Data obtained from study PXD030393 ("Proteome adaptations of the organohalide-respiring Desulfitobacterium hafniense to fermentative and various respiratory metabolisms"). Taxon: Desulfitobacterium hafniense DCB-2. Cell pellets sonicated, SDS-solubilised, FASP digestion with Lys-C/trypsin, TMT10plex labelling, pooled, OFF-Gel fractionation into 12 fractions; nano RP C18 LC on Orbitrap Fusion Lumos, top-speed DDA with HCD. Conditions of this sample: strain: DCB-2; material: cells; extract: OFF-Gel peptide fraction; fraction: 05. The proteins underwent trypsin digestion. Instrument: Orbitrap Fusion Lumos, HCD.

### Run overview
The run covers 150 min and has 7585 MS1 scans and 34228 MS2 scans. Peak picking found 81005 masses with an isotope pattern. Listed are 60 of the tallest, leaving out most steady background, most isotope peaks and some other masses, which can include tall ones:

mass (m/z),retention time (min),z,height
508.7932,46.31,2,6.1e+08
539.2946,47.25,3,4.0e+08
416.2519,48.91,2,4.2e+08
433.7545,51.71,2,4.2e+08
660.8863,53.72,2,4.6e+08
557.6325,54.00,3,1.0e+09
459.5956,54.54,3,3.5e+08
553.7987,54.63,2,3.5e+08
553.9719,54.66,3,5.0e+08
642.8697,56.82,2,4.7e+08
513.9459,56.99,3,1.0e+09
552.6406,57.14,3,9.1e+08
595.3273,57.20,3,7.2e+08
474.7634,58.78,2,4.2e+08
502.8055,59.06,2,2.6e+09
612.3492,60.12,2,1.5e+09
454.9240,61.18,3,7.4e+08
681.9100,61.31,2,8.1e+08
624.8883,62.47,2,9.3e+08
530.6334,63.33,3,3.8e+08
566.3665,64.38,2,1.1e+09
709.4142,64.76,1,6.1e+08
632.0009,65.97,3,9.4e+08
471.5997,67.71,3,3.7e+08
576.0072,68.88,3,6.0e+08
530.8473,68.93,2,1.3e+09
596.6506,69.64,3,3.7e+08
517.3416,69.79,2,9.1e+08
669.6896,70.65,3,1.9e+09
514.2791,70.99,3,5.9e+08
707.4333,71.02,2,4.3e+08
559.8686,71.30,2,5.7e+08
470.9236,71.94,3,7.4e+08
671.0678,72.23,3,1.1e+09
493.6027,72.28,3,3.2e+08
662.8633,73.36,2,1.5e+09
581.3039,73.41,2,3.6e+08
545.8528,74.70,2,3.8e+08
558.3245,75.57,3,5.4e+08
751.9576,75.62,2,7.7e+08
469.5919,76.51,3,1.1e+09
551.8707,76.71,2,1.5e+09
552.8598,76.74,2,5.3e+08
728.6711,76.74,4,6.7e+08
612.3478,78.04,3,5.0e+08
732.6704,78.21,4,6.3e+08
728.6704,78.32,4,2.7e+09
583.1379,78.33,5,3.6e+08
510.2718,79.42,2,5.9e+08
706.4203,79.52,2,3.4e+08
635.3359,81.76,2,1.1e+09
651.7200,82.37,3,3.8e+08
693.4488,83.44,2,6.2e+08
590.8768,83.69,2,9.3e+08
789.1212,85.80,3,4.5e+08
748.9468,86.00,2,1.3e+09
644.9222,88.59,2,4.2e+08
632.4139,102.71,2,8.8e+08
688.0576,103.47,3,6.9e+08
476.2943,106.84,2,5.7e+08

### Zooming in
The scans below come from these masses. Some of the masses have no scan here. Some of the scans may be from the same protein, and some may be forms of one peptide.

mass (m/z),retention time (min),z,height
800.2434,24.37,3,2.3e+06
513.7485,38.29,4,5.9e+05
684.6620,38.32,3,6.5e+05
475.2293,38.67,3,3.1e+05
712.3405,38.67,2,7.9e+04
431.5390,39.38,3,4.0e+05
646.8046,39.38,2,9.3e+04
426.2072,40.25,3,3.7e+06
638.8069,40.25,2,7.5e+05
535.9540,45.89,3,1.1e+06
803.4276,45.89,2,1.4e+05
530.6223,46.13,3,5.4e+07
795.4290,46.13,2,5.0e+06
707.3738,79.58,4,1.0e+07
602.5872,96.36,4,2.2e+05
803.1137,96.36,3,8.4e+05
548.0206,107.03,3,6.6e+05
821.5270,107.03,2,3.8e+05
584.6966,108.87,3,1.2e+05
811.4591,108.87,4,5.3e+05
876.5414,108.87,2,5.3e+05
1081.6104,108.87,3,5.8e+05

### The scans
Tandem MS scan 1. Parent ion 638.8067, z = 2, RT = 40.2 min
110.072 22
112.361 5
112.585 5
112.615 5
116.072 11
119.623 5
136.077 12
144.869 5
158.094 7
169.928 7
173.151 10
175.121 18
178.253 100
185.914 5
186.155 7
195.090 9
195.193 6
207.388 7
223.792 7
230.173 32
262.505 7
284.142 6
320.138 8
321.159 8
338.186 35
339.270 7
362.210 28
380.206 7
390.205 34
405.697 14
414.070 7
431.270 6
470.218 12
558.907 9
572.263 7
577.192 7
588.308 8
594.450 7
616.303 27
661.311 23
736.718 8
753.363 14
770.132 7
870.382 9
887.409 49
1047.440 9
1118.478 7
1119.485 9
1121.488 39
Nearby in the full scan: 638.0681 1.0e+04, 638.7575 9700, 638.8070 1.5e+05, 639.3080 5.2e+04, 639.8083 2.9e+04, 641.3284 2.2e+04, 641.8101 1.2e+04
Matched peaks:
- 175.121: y1 +R
- 338.186: y2 +Y
- 661.311: y5 +HGE
- 887.409: y7 +PE
- 390.205: b1 +[+229.1629]-C[+57.0215]
- 616.303: b3 +PE
- 753.363: b4 +H
- 405.697: b5++ +G
- 470.218: b6++ +E
- 158.094: y1-NH3
- 321.159: y2-NH3
- 870.382: y7-NH3
- 362.210: a1
- 588.308: a3
- 195.090: int(HG)
- 110.072: imm. H
- 136.077: imm. Y
- 230.173: cleaved tag
Best match: [+229.1629]-C[+57.0215]PEHGEYR - very high, 99%

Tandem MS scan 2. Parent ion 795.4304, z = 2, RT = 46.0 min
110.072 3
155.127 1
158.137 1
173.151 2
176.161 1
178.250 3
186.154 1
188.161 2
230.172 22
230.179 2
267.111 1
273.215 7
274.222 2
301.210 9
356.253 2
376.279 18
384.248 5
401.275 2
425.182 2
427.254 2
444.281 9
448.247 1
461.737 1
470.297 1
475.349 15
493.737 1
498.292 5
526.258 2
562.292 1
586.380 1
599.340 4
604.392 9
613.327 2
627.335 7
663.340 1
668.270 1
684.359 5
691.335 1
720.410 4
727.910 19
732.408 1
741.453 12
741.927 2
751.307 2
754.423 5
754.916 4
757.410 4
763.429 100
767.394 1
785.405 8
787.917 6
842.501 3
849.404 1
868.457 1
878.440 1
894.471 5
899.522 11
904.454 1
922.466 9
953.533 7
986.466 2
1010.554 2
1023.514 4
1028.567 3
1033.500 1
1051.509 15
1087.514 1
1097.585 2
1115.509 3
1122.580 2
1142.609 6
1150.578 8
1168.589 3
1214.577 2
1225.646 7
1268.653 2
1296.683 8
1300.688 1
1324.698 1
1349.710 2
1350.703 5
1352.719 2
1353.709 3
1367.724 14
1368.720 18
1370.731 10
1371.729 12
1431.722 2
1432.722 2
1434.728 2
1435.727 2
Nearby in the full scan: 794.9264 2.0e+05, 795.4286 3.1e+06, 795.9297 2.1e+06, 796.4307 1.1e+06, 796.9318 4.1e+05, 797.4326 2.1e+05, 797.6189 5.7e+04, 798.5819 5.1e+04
Matched peaks:
- 376.279: y1 +K[+229.1629]
- 475.349: y2 +V
- 604.392: y3 +E
- 741.453: y4 +H
- 842.501: y5 +T
- 899.522: y6 +G
- 1028.567: y7 +E
- 1142.609: y8 +N
- 301.210: b1 +[+229.1629]-A
- 448.247: b2 +M[+15.9949]
- 562.292: b3 +N
- 691.335: b4 +E
- 849.404: b6 +GT
- 986.466: b7 +H
- 493.737: b7++
- 1115.509: b8 +E
- 1214.577: b9 +V
- 586.380: y3-H2O
- 1010.554: y7-H2O
- 1225.646: y9-CH4SO
- 384.248: b2-CH4SO
- 498.292: b3-CH4SO
- 627.335: b4-CH4SO
- 684.359: b5-CH4SO
- 785.405: b6-CH4SO
- 922.466: b7-CH4SO
- 1051.509: b8-CH4SO
- 1150.578: b9-CH4SO
- 273.215: a1
- 663.340: a4
- 1087.514: a8
- 763.429: precursor-CH4SO++
- 425.182: int(EGTH)
- 110.072: imm. H
- 230.172: cleaved tag
Best match: [+229.1629]-AM[+15.9949]NEGTHEVK[+229.1629] - very high, 99%

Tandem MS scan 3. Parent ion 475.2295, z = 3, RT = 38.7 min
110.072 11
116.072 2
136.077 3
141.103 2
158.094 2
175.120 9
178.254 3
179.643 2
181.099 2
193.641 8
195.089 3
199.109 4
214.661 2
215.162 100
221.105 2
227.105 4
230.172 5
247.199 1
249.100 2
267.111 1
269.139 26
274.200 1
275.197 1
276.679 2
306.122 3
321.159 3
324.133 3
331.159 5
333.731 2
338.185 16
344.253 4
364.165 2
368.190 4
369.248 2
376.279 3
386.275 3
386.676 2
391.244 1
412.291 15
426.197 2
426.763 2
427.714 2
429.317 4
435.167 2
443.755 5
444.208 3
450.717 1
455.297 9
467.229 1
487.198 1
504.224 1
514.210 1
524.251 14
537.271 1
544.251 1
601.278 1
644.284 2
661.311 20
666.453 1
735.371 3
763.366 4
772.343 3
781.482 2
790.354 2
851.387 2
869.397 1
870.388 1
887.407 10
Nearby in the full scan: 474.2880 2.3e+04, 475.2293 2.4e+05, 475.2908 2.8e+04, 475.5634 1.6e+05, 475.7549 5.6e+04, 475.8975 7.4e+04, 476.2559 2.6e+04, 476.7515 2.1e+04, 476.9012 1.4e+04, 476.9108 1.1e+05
Against scan 1, the neutral mass is about 147.07 Da heavier. Recurring here: that scan's y1, y2, y5 and y7. Shifted by that mass: that scan's b1 to 537.271 (b2 here), b3 to 763.366 (b4 here).
Matched peaks:
- 175.120: y1 +R
- 338.185: y2 +Y
- 467.229: y3 +E
- 524.251: y4 +G
- 661.311: y5 +H
- 331.159: y5++
- 790.354: y6 +E
- 887.407: y7 +P
- 444.208: y7++
- 386.275: b1 +[+229.1629]-R
- 193.641: b1++
- 537.271: b2 +C[+47.9847]
- 269.139: b2++
- 763.366: b4 +PE
- 450.717: b5++ +H
- 158.094: y1-NH3
- 321.159: y2-NH3
- 644.284: y5-NH3
- 772.343: y6-H2O
- 386.676: y6-H2O++
- 869.397: y7-H2O
- 870.388: y7-NH3
- 735.371: a4
- 195.089: int(HG)
- 199.109: int(PE-CO)
- 227.105: int(PE)
- 249.100: int(EH-H2O)
- 267.111: int(EH)
- 306.122: int(EHG-H2O)
- 324.133: int(EHG)
- 364.165: int(PEH)
- 487.198: int(HGEY)
- 110.072: imm. H
- 136.077: imm. Y
- 230.172: cleaved tag
Best match: [+229.1629]-RC[+47.9847]PEHGEYR - high, 90%

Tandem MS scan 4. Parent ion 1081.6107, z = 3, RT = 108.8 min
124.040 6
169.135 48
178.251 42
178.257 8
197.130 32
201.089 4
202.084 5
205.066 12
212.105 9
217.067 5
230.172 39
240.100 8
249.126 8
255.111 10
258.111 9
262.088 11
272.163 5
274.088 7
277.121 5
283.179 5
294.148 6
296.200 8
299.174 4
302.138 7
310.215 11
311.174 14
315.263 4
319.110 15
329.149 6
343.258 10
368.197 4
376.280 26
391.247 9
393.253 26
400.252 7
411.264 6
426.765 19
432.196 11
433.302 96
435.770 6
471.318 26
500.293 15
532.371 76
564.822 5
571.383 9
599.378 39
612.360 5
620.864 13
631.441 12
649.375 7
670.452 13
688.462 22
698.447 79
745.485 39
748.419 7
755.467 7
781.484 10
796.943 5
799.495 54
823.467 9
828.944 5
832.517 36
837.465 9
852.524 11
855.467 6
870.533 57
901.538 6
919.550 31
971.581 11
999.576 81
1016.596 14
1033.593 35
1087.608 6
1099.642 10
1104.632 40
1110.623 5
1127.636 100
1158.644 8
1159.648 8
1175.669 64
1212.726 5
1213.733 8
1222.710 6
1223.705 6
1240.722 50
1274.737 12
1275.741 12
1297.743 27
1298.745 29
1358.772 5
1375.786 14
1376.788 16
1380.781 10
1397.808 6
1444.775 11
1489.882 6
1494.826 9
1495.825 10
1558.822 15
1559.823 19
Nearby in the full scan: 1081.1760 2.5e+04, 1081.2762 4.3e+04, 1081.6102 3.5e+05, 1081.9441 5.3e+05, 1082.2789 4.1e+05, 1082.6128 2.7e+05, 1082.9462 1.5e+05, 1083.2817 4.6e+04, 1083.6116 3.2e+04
Matched peaks:
- 376.280: y1 +K[+229.1629]
- 433.302: y2 +G
- 532.371: y3 +V
- 631.441: y4 +V
- 688.462: y5 +G
- 745.485: y6 +G
- 832.517: y7 +S
- 919.550: y8 +S
- 1033.593: y9 +N
- 1104.632: y10 +A
- 1175.669: y11 +A
- 1274.737: y12 +V
- 1375.786: y13 +T
- 343.258: b1 +[+229.1629]-L
- 471.318: b2 +Q
- 599.378: b3 +Q
- 698.447: b4 +V
- 799.495: b5 +T
- 870.533: b6 +A
- 999.576: b7 +E
- 1127.636: b8 +Q
- 1240.722: b9 +L
- 1297.743: b10 +G
- 1444.775: b11 +M[+15.9949]
- 1558.822: b12 +N
- 901.538: y8-H2O
- 1087.608: y10-NH3
- 1158.644: y11-NH3
- 1358.772: y13-NH3
- 781.484: b5-H2O
- 852.524: b6-H2O
- 1222.710: b9-H2O
- 1223.705: b9-NH3
- 1380.781: b11-CH4SO
- 1494.826: b12-CH4SO
- 315.263: a1
- 571.383: a3
- 670.452: a4
- 971.581: a7
- 1099.642: a8
- 1212.726: a9
- 169.135: int(PV-CO)
- 197.130: int(PV)
- 201.089: int(AE)
- 202.084: int(NS)
- 205.066: int(GM[+15.9949])
- 212.105: int(NP)
- 240.100: int(EQ-H2O)
- 258.111: int(EQ)
- 262.088: int(M[+15.9949]N)
- 272.163: int(VTA)
- 299.174: int(QLG)
- 302.138: int(TAE)
- 310.215: int(PVL)
- 311.174: int(NPV)
- 319.110: int(GM[+15.9949]N)
- 329.149: int(AEQ)
- 411.264: int(PVLT)
- 432.196: int(LGM[+15.9949]N)
- 230.172: cleaved tag
- 1159.648: y11-NH3 13C
- 1275.741: y12 13C
- 1298.745: b10 13C
- 1376.788: y13 13C
- 1495.825: b12-CH4SO 13C
- 1559.823: b12 13C
Best match: [+229.1629]-LQQVTAEQLGM[+15.9949]NPVLTVAANSSGGVVGK[+229.1629] - very high, 99%

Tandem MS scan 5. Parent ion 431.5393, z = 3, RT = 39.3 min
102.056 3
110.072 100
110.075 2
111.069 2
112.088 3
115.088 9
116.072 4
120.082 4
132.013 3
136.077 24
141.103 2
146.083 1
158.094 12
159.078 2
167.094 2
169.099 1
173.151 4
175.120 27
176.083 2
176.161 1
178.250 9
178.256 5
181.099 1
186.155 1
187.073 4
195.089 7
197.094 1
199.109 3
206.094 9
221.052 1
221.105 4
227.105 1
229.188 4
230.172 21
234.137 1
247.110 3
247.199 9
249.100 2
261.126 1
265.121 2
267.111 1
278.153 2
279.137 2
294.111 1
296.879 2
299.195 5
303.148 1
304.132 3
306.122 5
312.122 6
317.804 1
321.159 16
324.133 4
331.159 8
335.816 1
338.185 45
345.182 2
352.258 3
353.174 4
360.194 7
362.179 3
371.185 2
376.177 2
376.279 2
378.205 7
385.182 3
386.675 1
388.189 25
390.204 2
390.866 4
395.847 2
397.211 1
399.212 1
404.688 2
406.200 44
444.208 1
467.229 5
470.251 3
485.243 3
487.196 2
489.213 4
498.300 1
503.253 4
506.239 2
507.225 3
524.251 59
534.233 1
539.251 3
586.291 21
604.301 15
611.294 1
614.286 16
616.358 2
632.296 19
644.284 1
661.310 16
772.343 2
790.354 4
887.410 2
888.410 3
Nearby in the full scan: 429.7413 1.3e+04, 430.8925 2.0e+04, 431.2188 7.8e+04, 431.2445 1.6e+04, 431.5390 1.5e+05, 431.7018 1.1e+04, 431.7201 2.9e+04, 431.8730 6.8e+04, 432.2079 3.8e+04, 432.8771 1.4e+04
Relative to scan 1, this peptide measures about 16.00 Da heavier. Recurring here: scan 1's b1, y1, y2 and y5. Moved by the same mass: that scan's b3 to 632.296.
Matched peaks:
- 175.120: y1 +R
- 338.185: y2 +Y
- 467.229: y3 +E
- 524.251: y4 +G
- 661.310: y5 +H
- 331.159: y5++
- 790.354: y6 +E
- 390.204: b1 +[+229.1629]-C[+57.0215]
- 503.253: b2 +P[+15.9949]
- 632.296: b3 +E
- 385.182: b4++ +H
- 158.094: y1-NH3
- 321.159: y2-NH3
- 506.239: y4-H2O
- 507.225: y4-NH3
- 644.284: y5-NH3
- 772.343: y6-H2O
- 386.675: y6-H2O++
- 485.243: b2-H2O
- 614.286: b3-H2O
- 376.177: b4-H2O++
- 404.688: b5-H2O++
- 604.301: a3
- 159.078: int(GE-CO)
- 167.094: int(HG-CO)
- 187.073: int(GE)
- 195.089: int(HG)
- 249.100: int(EH-H2O)
- 267.111: int(EH)
- 306.122: int(EHG-H2O)
- 324.133: int(EHG)
- 487.196: int(HGEY)
- 102.056: imm. E
- 110.072: imm. H
- 112.088: imm. R-NH3
- 136.077: imm. Y
- 230.172: cleaved tag
Best match: [+229.1629]-C[+57.0215]P[+15.9949]EHGEYR - high, 90%

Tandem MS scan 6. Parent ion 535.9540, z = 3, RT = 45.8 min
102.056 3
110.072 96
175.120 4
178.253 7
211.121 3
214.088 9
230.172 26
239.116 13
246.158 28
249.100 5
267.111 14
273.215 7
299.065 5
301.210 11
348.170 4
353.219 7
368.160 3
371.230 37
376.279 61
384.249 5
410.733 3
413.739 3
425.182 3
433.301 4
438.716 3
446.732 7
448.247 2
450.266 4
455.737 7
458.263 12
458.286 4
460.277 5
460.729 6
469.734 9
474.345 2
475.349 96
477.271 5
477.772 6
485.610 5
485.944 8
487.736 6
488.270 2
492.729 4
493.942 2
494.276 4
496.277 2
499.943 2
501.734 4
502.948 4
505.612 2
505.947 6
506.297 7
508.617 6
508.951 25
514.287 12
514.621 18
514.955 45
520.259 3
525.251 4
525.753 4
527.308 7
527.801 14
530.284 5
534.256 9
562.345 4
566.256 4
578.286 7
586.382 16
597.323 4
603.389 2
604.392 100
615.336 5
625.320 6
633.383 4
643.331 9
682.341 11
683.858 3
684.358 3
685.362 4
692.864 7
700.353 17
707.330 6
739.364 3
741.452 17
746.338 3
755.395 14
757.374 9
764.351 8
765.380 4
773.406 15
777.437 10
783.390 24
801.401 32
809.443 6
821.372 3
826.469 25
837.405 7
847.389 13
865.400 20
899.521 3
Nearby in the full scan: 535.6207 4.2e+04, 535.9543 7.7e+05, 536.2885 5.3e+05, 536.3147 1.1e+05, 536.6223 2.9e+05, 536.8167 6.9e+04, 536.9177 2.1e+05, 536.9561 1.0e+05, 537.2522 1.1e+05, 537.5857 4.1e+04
Compared with scan 2, the neutral mass is about 15.99 Da heavier. Shared peaks include that scan's b1, y1, y2, y3, y4 and y6. Shifted by that mass, divided by the ion's charge: that scan's b3 to 578.286, b4 to 707.330, b6 to 865.400, b7++ to 501.734.
Matched peaks:
- 376.279: y1 +K[+229.1629]
- 475.349: y2 +V
- 604.392: y3 +E
- 741.452: y4 +H
- 371.230: y4++
- 899.521: y6 +GT
- 450.266: y6++
- 301.210: b1 +[+229.1629]-A
- 578.286: b3 +M[+31.9898]N
- 707.330: b4 +E
- 764.351: b5 +G
- 865.400: b6 +T
- 501.734: b7++ +H
- 566.256: b8++ +E
- 586.382: y3-H2O
- 746.338: b5-H2O
- 847.389: b6-H2O
- 492.729: b7-H2O++
- 273.215: a1
- 837.405: a6
- 211.121: int(TH-CO)
- 239.116: int(TH)
- 249.100: int(HE-H2O)
- 267.111: int(HE)
- 368.160: int(THE)
- 425.182: int(EGTH)
- 102.056: imm. E
- 110.072: imm. H
- 230.172: cleaved tag
Best match: [+229.1629]-AM[+31.9898]NEGTHEVK[+229.1629] - high, 90%

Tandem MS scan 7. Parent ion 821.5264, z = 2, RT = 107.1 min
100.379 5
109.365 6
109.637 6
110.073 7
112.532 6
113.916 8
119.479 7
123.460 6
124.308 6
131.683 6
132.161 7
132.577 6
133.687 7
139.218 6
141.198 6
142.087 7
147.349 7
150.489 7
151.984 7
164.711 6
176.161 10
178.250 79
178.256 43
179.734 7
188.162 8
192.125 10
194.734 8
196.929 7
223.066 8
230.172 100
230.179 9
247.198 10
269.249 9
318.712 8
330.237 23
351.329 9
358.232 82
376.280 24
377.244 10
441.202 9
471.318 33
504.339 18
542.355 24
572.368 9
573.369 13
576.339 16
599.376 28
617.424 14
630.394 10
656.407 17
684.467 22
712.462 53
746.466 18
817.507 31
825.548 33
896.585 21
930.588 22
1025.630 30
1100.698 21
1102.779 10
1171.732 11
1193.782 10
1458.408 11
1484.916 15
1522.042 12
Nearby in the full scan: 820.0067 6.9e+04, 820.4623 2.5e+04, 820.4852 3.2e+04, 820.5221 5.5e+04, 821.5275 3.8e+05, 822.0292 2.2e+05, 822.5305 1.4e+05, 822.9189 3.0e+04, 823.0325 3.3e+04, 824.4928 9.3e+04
Matched peaks:
- 376.280: y1 +K[+229.1629]
- 504.339: y2 +Q
- 617.424: y3 +I
- 746.466: y4 +E
- 817.507: y5 +A
- 930.588: y6 +I
- 1100.698: y8 +GL
- 1171.732: y9 +A
- 358.232: b1 +[+229.1629]-Q
- 471.318: b2 +I
- 542.355: b3 +A
- 599.376: b4 +G
- 712.462: b5 +L
- 825.548: b6 +I
- 896.585: b7 +A
- 1025.630: b8 +E
- 330.237: a1
- 684.467: a5
- 230.172: cleaved tag
Best match: [+229.1629]-QIAGLIAEIQK[+229.1629] - very high, 99%

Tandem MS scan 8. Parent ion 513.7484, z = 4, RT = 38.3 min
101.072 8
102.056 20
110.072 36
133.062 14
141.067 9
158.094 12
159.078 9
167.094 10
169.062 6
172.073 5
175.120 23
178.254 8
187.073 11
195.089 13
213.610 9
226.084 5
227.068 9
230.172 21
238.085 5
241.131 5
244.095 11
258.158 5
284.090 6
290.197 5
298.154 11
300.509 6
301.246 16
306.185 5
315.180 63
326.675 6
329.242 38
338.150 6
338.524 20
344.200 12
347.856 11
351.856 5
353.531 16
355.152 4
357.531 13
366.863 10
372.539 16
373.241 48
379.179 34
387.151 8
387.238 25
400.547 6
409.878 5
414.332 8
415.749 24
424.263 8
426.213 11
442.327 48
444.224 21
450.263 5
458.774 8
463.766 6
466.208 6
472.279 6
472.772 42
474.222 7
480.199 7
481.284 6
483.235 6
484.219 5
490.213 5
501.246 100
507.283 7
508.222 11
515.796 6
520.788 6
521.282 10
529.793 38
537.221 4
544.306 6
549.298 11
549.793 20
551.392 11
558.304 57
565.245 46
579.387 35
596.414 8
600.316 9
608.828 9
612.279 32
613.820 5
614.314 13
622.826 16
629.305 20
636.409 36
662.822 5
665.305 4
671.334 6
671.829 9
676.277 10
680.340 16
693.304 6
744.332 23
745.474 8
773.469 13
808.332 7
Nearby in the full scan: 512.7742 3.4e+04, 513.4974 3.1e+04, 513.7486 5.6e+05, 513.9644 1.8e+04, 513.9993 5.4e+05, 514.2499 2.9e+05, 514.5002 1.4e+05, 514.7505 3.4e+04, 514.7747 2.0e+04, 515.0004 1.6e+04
Matched peaks:
- 175.120: y1 +R
- 379.179: y3 +GM[+15.9949]
- 508.222: y4 +E
- 565.245: y5 +G
- 693.304: y6 +Q
- 808.332: y7 +D
- 329.242: b1 +[+229.1629]-V
- 442.327: b2 +I
- 579.387: b3 +H
- 290.197: b3++
- 636.409: b4 +G
- 773.469: b5 +H
- 387.238: b5++
- 415.749: b6++ +G
- 472.772: b7++ +N
- 529.793: b8++ +N
- 353.531: b8+++
- 558.304: b9++ +G
- 372.539: b9+++
- 622.826: b10++ +E
- 680.340: b11++ +D
- 158.094: y1-NH3
- 258.158: y2-CH4SO
- 315.180: y3-CH4SO
- 444.224: y4-CH4SO
- 490.213: y4-H2O
- 501.246: y5-CH4SO
- 629.305: y6-CH4SO
- 676.277: y6-NH3
- 338.150: y6-H2O++
- 744.332: y7-CH4SO
- 463.766: b7-H2O++
- 520.788: b8-H2O++
- 521.282: b8-NH3++
- 549.298: b9-H2O++
- 549.793: b9-NH3++
- 613.820: b10-H2O++
- 614.314: b10-NH3++
- 671.334: b11-H2O++
- 671.829: b11-NH3++
- 301.246: a1
- 414.332: a2
- 551.392: a3
- 745.474: a5
- 159.078: int(GE-CO)
- 167.094: int(HG-CO)
- 169.062: int(GE-H2O)
- 172.073: int(GN)
- 187.073: int(GE)
- 195.089: int(HG)
- 244.095: int(DQ)
- 101.072: imm. Q
- 102.056: imm. E
- 110.072: imm. H
- 230.172: cleaved tag
Best match: [+229.1629]-VIHGHGNNGEDQGEGM[+15.9949]R - very high, 99%

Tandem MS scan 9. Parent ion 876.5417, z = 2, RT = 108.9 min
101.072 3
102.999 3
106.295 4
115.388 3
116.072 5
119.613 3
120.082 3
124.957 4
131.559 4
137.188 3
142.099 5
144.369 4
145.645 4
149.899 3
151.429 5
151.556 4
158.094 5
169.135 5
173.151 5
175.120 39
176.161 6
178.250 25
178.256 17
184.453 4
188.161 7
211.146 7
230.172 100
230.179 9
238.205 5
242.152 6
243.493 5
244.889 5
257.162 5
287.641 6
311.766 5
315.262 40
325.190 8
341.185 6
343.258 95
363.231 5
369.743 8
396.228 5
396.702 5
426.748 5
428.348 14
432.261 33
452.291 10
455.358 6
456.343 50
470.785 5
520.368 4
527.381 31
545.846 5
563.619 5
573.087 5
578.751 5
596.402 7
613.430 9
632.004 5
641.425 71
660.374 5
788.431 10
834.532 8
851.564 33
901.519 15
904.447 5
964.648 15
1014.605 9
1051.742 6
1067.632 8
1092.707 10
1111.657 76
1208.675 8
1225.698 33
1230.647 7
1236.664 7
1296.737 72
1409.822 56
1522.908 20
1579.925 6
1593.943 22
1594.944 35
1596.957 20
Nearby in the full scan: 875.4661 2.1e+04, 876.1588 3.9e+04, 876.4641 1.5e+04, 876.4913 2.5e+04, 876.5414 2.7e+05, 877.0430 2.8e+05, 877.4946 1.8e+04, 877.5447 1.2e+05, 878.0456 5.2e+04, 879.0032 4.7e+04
Matched peaks:
- 175.120: y1 +R
- 432.261: y4 +GTV
- 660.374: y6 +VE
- 788.431: y7 +Q
- 901.519: y8 +I
- 1014.605: y9 +L
- 1111.657: y10 +P
- 1225.698: y11 +N
- 1296.737: y12 +A
- 1409.822: y13 +I
- 343.258: b1 +[+229.1629]-L
- 456.343: b2 +I
- 527.381: b3 +A
- 641.425: b4 +N
- 851.564: b6 +PL
- 964.648: b7 +I
- 1092.707: b8 +Q
- 158.094: y1-NH3
- 257.162: y2-NH3
- 1208.675: y11-NH3
- 834.532: b6-NH3
- 315.262: a1
- 428.348: a2
- 613.430: a4
- 211.146: int(PL)
- 242.152: int(IQ)
- 325.190: int(NPL)
- 396.228: int(IANP)
- 452.291: int(PLIQ)
- 101.072: imm. Q
- 230.172: cleaved tag
Best match: [+229.1629]-LIANPLIQVEGTVR - very high, 99%

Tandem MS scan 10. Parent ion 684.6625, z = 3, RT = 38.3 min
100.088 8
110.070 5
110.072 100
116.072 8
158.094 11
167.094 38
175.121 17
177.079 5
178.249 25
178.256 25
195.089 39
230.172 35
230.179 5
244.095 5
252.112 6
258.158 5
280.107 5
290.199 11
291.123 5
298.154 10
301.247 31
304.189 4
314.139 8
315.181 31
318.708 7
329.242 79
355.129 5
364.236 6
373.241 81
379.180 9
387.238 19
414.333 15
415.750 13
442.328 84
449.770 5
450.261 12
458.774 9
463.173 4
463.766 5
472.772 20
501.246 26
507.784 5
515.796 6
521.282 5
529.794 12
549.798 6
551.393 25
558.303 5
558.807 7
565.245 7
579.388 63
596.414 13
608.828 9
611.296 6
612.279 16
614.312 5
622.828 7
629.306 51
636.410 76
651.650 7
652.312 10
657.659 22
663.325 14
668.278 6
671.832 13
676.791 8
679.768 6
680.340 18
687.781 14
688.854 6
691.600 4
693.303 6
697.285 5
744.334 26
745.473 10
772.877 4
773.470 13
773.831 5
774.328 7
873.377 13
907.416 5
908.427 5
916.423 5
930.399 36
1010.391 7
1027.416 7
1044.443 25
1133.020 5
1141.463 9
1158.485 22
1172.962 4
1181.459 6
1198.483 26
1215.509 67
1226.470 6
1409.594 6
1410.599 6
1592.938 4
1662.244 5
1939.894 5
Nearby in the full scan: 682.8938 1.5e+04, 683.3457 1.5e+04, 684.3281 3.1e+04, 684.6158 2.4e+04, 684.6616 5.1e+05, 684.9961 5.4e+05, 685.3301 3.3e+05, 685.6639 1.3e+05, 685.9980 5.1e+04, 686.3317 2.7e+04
The same neutral mass as scan 8, in a different charge state and at about the same time. Recurring here: scan 8's b8++, b9++, b10++, b11++, y1, y3, y5 and y6.
Matched peaks:
- 175.121: y1 +R
- 379.180: y3 +GM[+15.9949]
- 565.245: y5 +GE
- 693.303: y6 +Q
- 329.242: b1 +[+229.1629]-V
- 442.328: b2 +I
- 579.388: b3 +H
- 290.199: b3++
- 636.410: b4 +G
- 318.708: b4++
- 773.470: b5 +H
- 387.238: b5++
- 415.750: b6++ +G
- 472.772: b7++ +N
- 529.794: b8++ +N
- 558.303: b9++ +G
- 622.828: b10++ +E
- 680.340: b11++ +D
- 772.877: b13++ +QG
- 158.094: y1-NH3
- 258.158: y2-CH4SO
- 315.181: y3-CH4SO
- 501.246: y5-CH4SO
- 629.306: y6-CH4SO
- 744.334: y7-CH4SO
- 873.377: y8-CH4SO
- 930.399: y9-CH4SO
- 1044.443: y10-CH4SO
- 1158.485: y11-CH4SO
- 1215.509: y12-CH4SO
- 1409.594: y14-CH4SO
- 463.766: b7-H2O++
- 521.282: b8-NH3++
- 614.312: b10-NH3++
- 671.832: b11-NH3++
- 301.247: a1
- 414.333: a2
- 551.393: a3
- 745.473: a5
- 663.325: precursor-CH4SO+++
- 167.094: int(HG-CO)
- 195.089: int(HG)
- 244.095: int(DQ)
- 252.112: int(GHG)
- 110.072: imm. H
- 230.172: cleaved tag
- 558.807: b9++ 13C
- 1410.599: y14-CH4SO 13C
Best match: [+229.1629]-VIHGHGNNGEDQGEGM[+15.9949]R - very high, 99%

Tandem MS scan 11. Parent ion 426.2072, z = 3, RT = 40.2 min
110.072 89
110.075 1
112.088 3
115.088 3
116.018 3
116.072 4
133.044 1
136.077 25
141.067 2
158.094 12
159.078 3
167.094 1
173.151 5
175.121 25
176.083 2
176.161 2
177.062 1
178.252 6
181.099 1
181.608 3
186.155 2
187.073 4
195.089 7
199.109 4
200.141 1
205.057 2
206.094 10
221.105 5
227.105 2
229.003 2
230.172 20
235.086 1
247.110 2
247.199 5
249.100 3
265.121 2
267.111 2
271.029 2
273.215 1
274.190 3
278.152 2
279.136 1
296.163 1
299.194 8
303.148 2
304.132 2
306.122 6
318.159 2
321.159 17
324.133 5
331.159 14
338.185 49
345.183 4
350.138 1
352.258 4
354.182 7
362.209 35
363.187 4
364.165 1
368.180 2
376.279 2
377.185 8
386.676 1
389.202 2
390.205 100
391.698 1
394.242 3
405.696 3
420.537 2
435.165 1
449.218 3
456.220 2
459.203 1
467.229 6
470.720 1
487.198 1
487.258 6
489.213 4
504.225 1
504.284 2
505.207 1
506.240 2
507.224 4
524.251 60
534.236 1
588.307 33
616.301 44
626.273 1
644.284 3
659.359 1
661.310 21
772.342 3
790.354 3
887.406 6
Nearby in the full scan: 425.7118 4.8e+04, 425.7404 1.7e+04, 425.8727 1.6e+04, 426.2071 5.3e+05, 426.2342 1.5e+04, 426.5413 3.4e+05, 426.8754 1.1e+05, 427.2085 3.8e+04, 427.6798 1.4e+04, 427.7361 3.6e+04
The same neutral mass as scan 1, in a different charge state and at about the same time. Recurring here: that scan's b1, b3, b5++, y1, y2, y5 and y7.
Matched peaks:
- 175.121: y1 +R
- 338.185: y2 +Y
- 467.229: y3 +E
- 524.251: y4 +G
- 661.310: y5 +H
- 331.159: y5++
- 790.354: y6 +E
- 887.406: y7 +P
- 390.205: b1 +[+229.1629]-C[+57.0215]
- 487.258: b2 +P
- 616.301: b3 +E
- 377.185: b4++ +H
- 405.696: b5++ +G
- 158.094: y1-NH3
- 321.159: y2-NH3
- 449.218: y3-H2O
- 506.240: y4-H2O
- 507.224: y4-NH3
- 644.284: y5-NH3
- 772.342: y6-H2O
- 386.676: y6-H2O++
- 368.180: b4-H2O++
- 362.209: a1
- 588.307: a3
- 159.078: int(GE-CO)
- 167.094: int(HG-CO)
- 187.073: int(GE)
- 195.089: int(HG)
- 199.109: int(PE-CO)
- 227.105: int(PE)
- 249.100: int(EH-H2O)
- 267.111: int(EH)
- 306.122: int(EHG-H2O)
- 324.133: int(EHG)
- 350.138: int(GEY)
- 364.165: int(PEH)
- 487.198: int(HGEY)
- 110.072: imm. H
- 112.088: imm. R-NH3
- 133.044: imm. C(cam)
- 136.077: imm. Y
- 230.172: cleaved tag
Best match: [+229.1629]-C[+57.0215]PEHGEYR - very high, 99%

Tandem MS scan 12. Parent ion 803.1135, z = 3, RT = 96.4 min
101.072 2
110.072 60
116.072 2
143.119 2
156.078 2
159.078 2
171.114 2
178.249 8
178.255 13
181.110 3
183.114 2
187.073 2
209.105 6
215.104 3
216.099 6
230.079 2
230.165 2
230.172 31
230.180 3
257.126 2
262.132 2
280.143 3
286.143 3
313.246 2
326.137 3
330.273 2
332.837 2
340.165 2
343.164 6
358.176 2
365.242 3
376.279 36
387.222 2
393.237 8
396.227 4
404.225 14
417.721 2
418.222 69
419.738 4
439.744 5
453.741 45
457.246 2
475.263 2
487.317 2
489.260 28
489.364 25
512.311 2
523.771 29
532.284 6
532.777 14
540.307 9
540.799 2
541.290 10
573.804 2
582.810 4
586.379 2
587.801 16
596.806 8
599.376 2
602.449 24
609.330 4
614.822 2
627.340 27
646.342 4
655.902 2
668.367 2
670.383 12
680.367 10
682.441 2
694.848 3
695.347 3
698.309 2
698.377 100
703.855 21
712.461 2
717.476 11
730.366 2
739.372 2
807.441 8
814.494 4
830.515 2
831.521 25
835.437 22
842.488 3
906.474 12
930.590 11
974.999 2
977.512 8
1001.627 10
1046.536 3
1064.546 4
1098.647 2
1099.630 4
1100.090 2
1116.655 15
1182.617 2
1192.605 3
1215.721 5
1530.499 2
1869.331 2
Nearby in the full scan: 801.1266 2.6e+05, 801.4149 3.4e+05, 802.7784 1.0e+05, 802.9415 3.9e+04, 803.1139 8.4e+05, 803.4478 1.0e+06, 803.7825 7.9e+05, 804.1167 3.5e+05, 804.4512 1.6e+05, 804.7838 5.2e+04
Matched peaks:
- 376.279: y1 +K[+229.1629]
- 489.364: y2 +L
- 602.449: y3 +L
- 717.476: y4 +D
- 831.521: y5 +N
- 930.590: y6 +V
- 1001.627: y7 +A
- 1116.655: y8 +D
- 1215.721: y9 +V
- 393.237: b1 +[+229.1629]-Y
- 540.307: b2 +F
- 627.340: b3 +S
- 698.377: b4 +A
- 835.437: b5 +H
- 418.222: b5++
- 906.474: b6 +A
- 453.741: b6++
- 977.512: b7 +A
- 489.260: b7++
- 1064.546: b8 +S
- 532.777: b8++
- 1192.605: b9 +Q
- 596.806: b9++
- 646.342: b10++ +V
- 703.855: b11++ +D
- 739.372: b12++ +A
- 814.494: y5-NH3
- 1098.647: y8-H2O
- 1099.630: y8-NH3
- 609.330: b3-H2O
- 680.367: b4-H2O
- 1046.536: b8-H2O
- 523.771: b8-H2O++
- 587.801: b9-H2O++
- 694.848: b11-H2O++
- 695.347: b11-NH3++
- 730.366: b12-H2O++
- 365.242: a1
- 512.311: a2
- 670.383: a4
- 807.441: a5
- 143.119: int(AV-CO)
- 159.078: int(SA)
- 171.114: int(AV)
- 181.110: int(AH-CO)
- 187.073: int(DA)
- 209.105: int(AH)
- 215.104: int(VD)
- 216.099: int(SQ)
- 230.079: int(ND)
- 280.143: int(AHA)
- 286.143: int(VDA)
- 343.164: int(QVD)
- 358.176: int(AASQ)
- 101.072: imm. Q
- 110.072: imm. H
- 230.172: cleaved tag
Best match: [+229.1629]-YFSAHAASQVDAVNDLLK[+229.1629] - very high, 99%

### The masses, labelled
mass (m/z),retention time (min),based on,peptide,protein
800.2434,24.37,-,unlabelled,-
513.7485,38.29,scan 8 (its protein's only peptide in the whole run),[+229.1629]-VIHGHGNNGEDQGEGM[+15.9949]R,gatD (rests on one peptide)
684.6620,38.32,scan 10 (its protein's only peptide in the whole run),[+229.1629]-VIHGHGNNGEDQGEGM[+15.9949]R,gatD (rests on one peptide)
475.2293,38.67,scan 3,[+229.1629]-RC[+47.9847]PEHGEYR,Radical SAM domain protein (B8G0A3)
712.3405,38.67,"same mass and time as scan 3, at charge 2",[+229.1629]-RC[+47.9847]PEHGEYR,Radical SAM domain protein (B8G0A3)
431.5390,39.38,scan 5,[+229.1629]-C[+57.0215]P[+15.9949]EHGEYR,Radical SAM domain protein (B8G0A3)
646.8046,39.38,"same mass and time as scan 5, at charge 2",[+229.1629]-C[+57.0215]P[+15.9949]EHGEYR,Radical SAM domain protein (B8G0A3)
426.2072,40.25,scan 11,[+229.1629]-C[+57.0215]PEHGEYR,Radical SAM domain protein (B8G0A3)
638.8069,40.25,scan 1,[+229.1629]-C[+57.0215]PEHGEYR,Radical SAM domain protein (B8G0A3)
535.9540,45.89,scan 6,[+229.1629]-AM[+31.9898]NEGTHEVK[+229.1629],Methyl-accepting chemotaxis sensory transducer (B8FS10)
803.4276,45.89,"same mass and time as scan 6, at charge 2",[+229.1629]-AM[+31.9898]NEGTHEVK[+229.1629],Methyl-accepting chemotaxis sensory transducer (B8FS10)
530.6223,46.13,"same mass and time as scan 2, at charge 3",[+229.1629]-AM[+15.9949]NEGTHEVK[+229.1629],Methyl-accepting chemotaxis sensory transducer (B8FS10)
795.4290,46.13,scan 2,[+229.1629]-AM[+15.9949]NEGTHEVK[+229.1629],Methyl-accepting chemotaxis sensory transducer (B8FS10)
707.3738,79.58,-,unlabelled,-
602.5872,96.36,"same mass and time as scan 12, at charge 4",[+229.1629]-YFSAHAASQVDAVNDLLK[+229.1629],Methyl-accepting chemotaxis sensory transducer (B8FS10)
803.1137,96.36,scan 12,[+229.1629]-YFSAHAASQVDAVNDLLK[+229.1629],Methyl-accepting chemotaxis sensory transducer (B8FS10)
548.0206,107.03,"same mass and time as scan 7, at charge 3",[+229.1629]-QIAGLIAEIQK[+229.1629],Methyl-accepting chemotaxis sensory transducer (B8FS10)
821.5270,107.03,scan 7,[+229.1629]-QIAGLIAEIQK[+229.1629],Methyl-accepting chemotaxis sensory transducer (B8FS10)
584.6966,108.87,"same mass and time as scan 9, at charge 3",[+229.1629]-LIANPLIQVEGTVR,Methyl-accepting chemotaxis sensory transducer (B8FS10)
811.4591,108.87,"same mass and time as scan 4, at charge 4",[+229.1629]-LQQVTAEQLGM[+15.9949]NPVLTVAANSSGGVVGK[+229.1629],L-lactate permease (B8FPJ2)
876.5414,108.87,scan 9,[+229.1629]-LIANPLIQVEGTVR,Methyl-accepting chemotaxis sensory transducer (B8FS10)
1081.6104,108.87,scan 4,[+229.1629]-LQQVTAEQLGM[+15.9949]NPVLTVAANSSGGVVGK[+229.1629],L-lactate permease (B8FPJ2)

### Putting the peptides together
- Scans 1, 3, 5 and 11: 2 peptides of Radical SAM domain protein (Dhaf_3141, B8G0A3). These scans cover residues 36-44 of its 441 residues.
- Scans 2, 6, 7, 9 and 12: 4 peptides of Methyl-accepting chemotaxis sensory transducer (Dhaf_2112, B8FS10). These scans cover residues 148-165, 214-227, 442-452 and 460-469 of its 571 residues.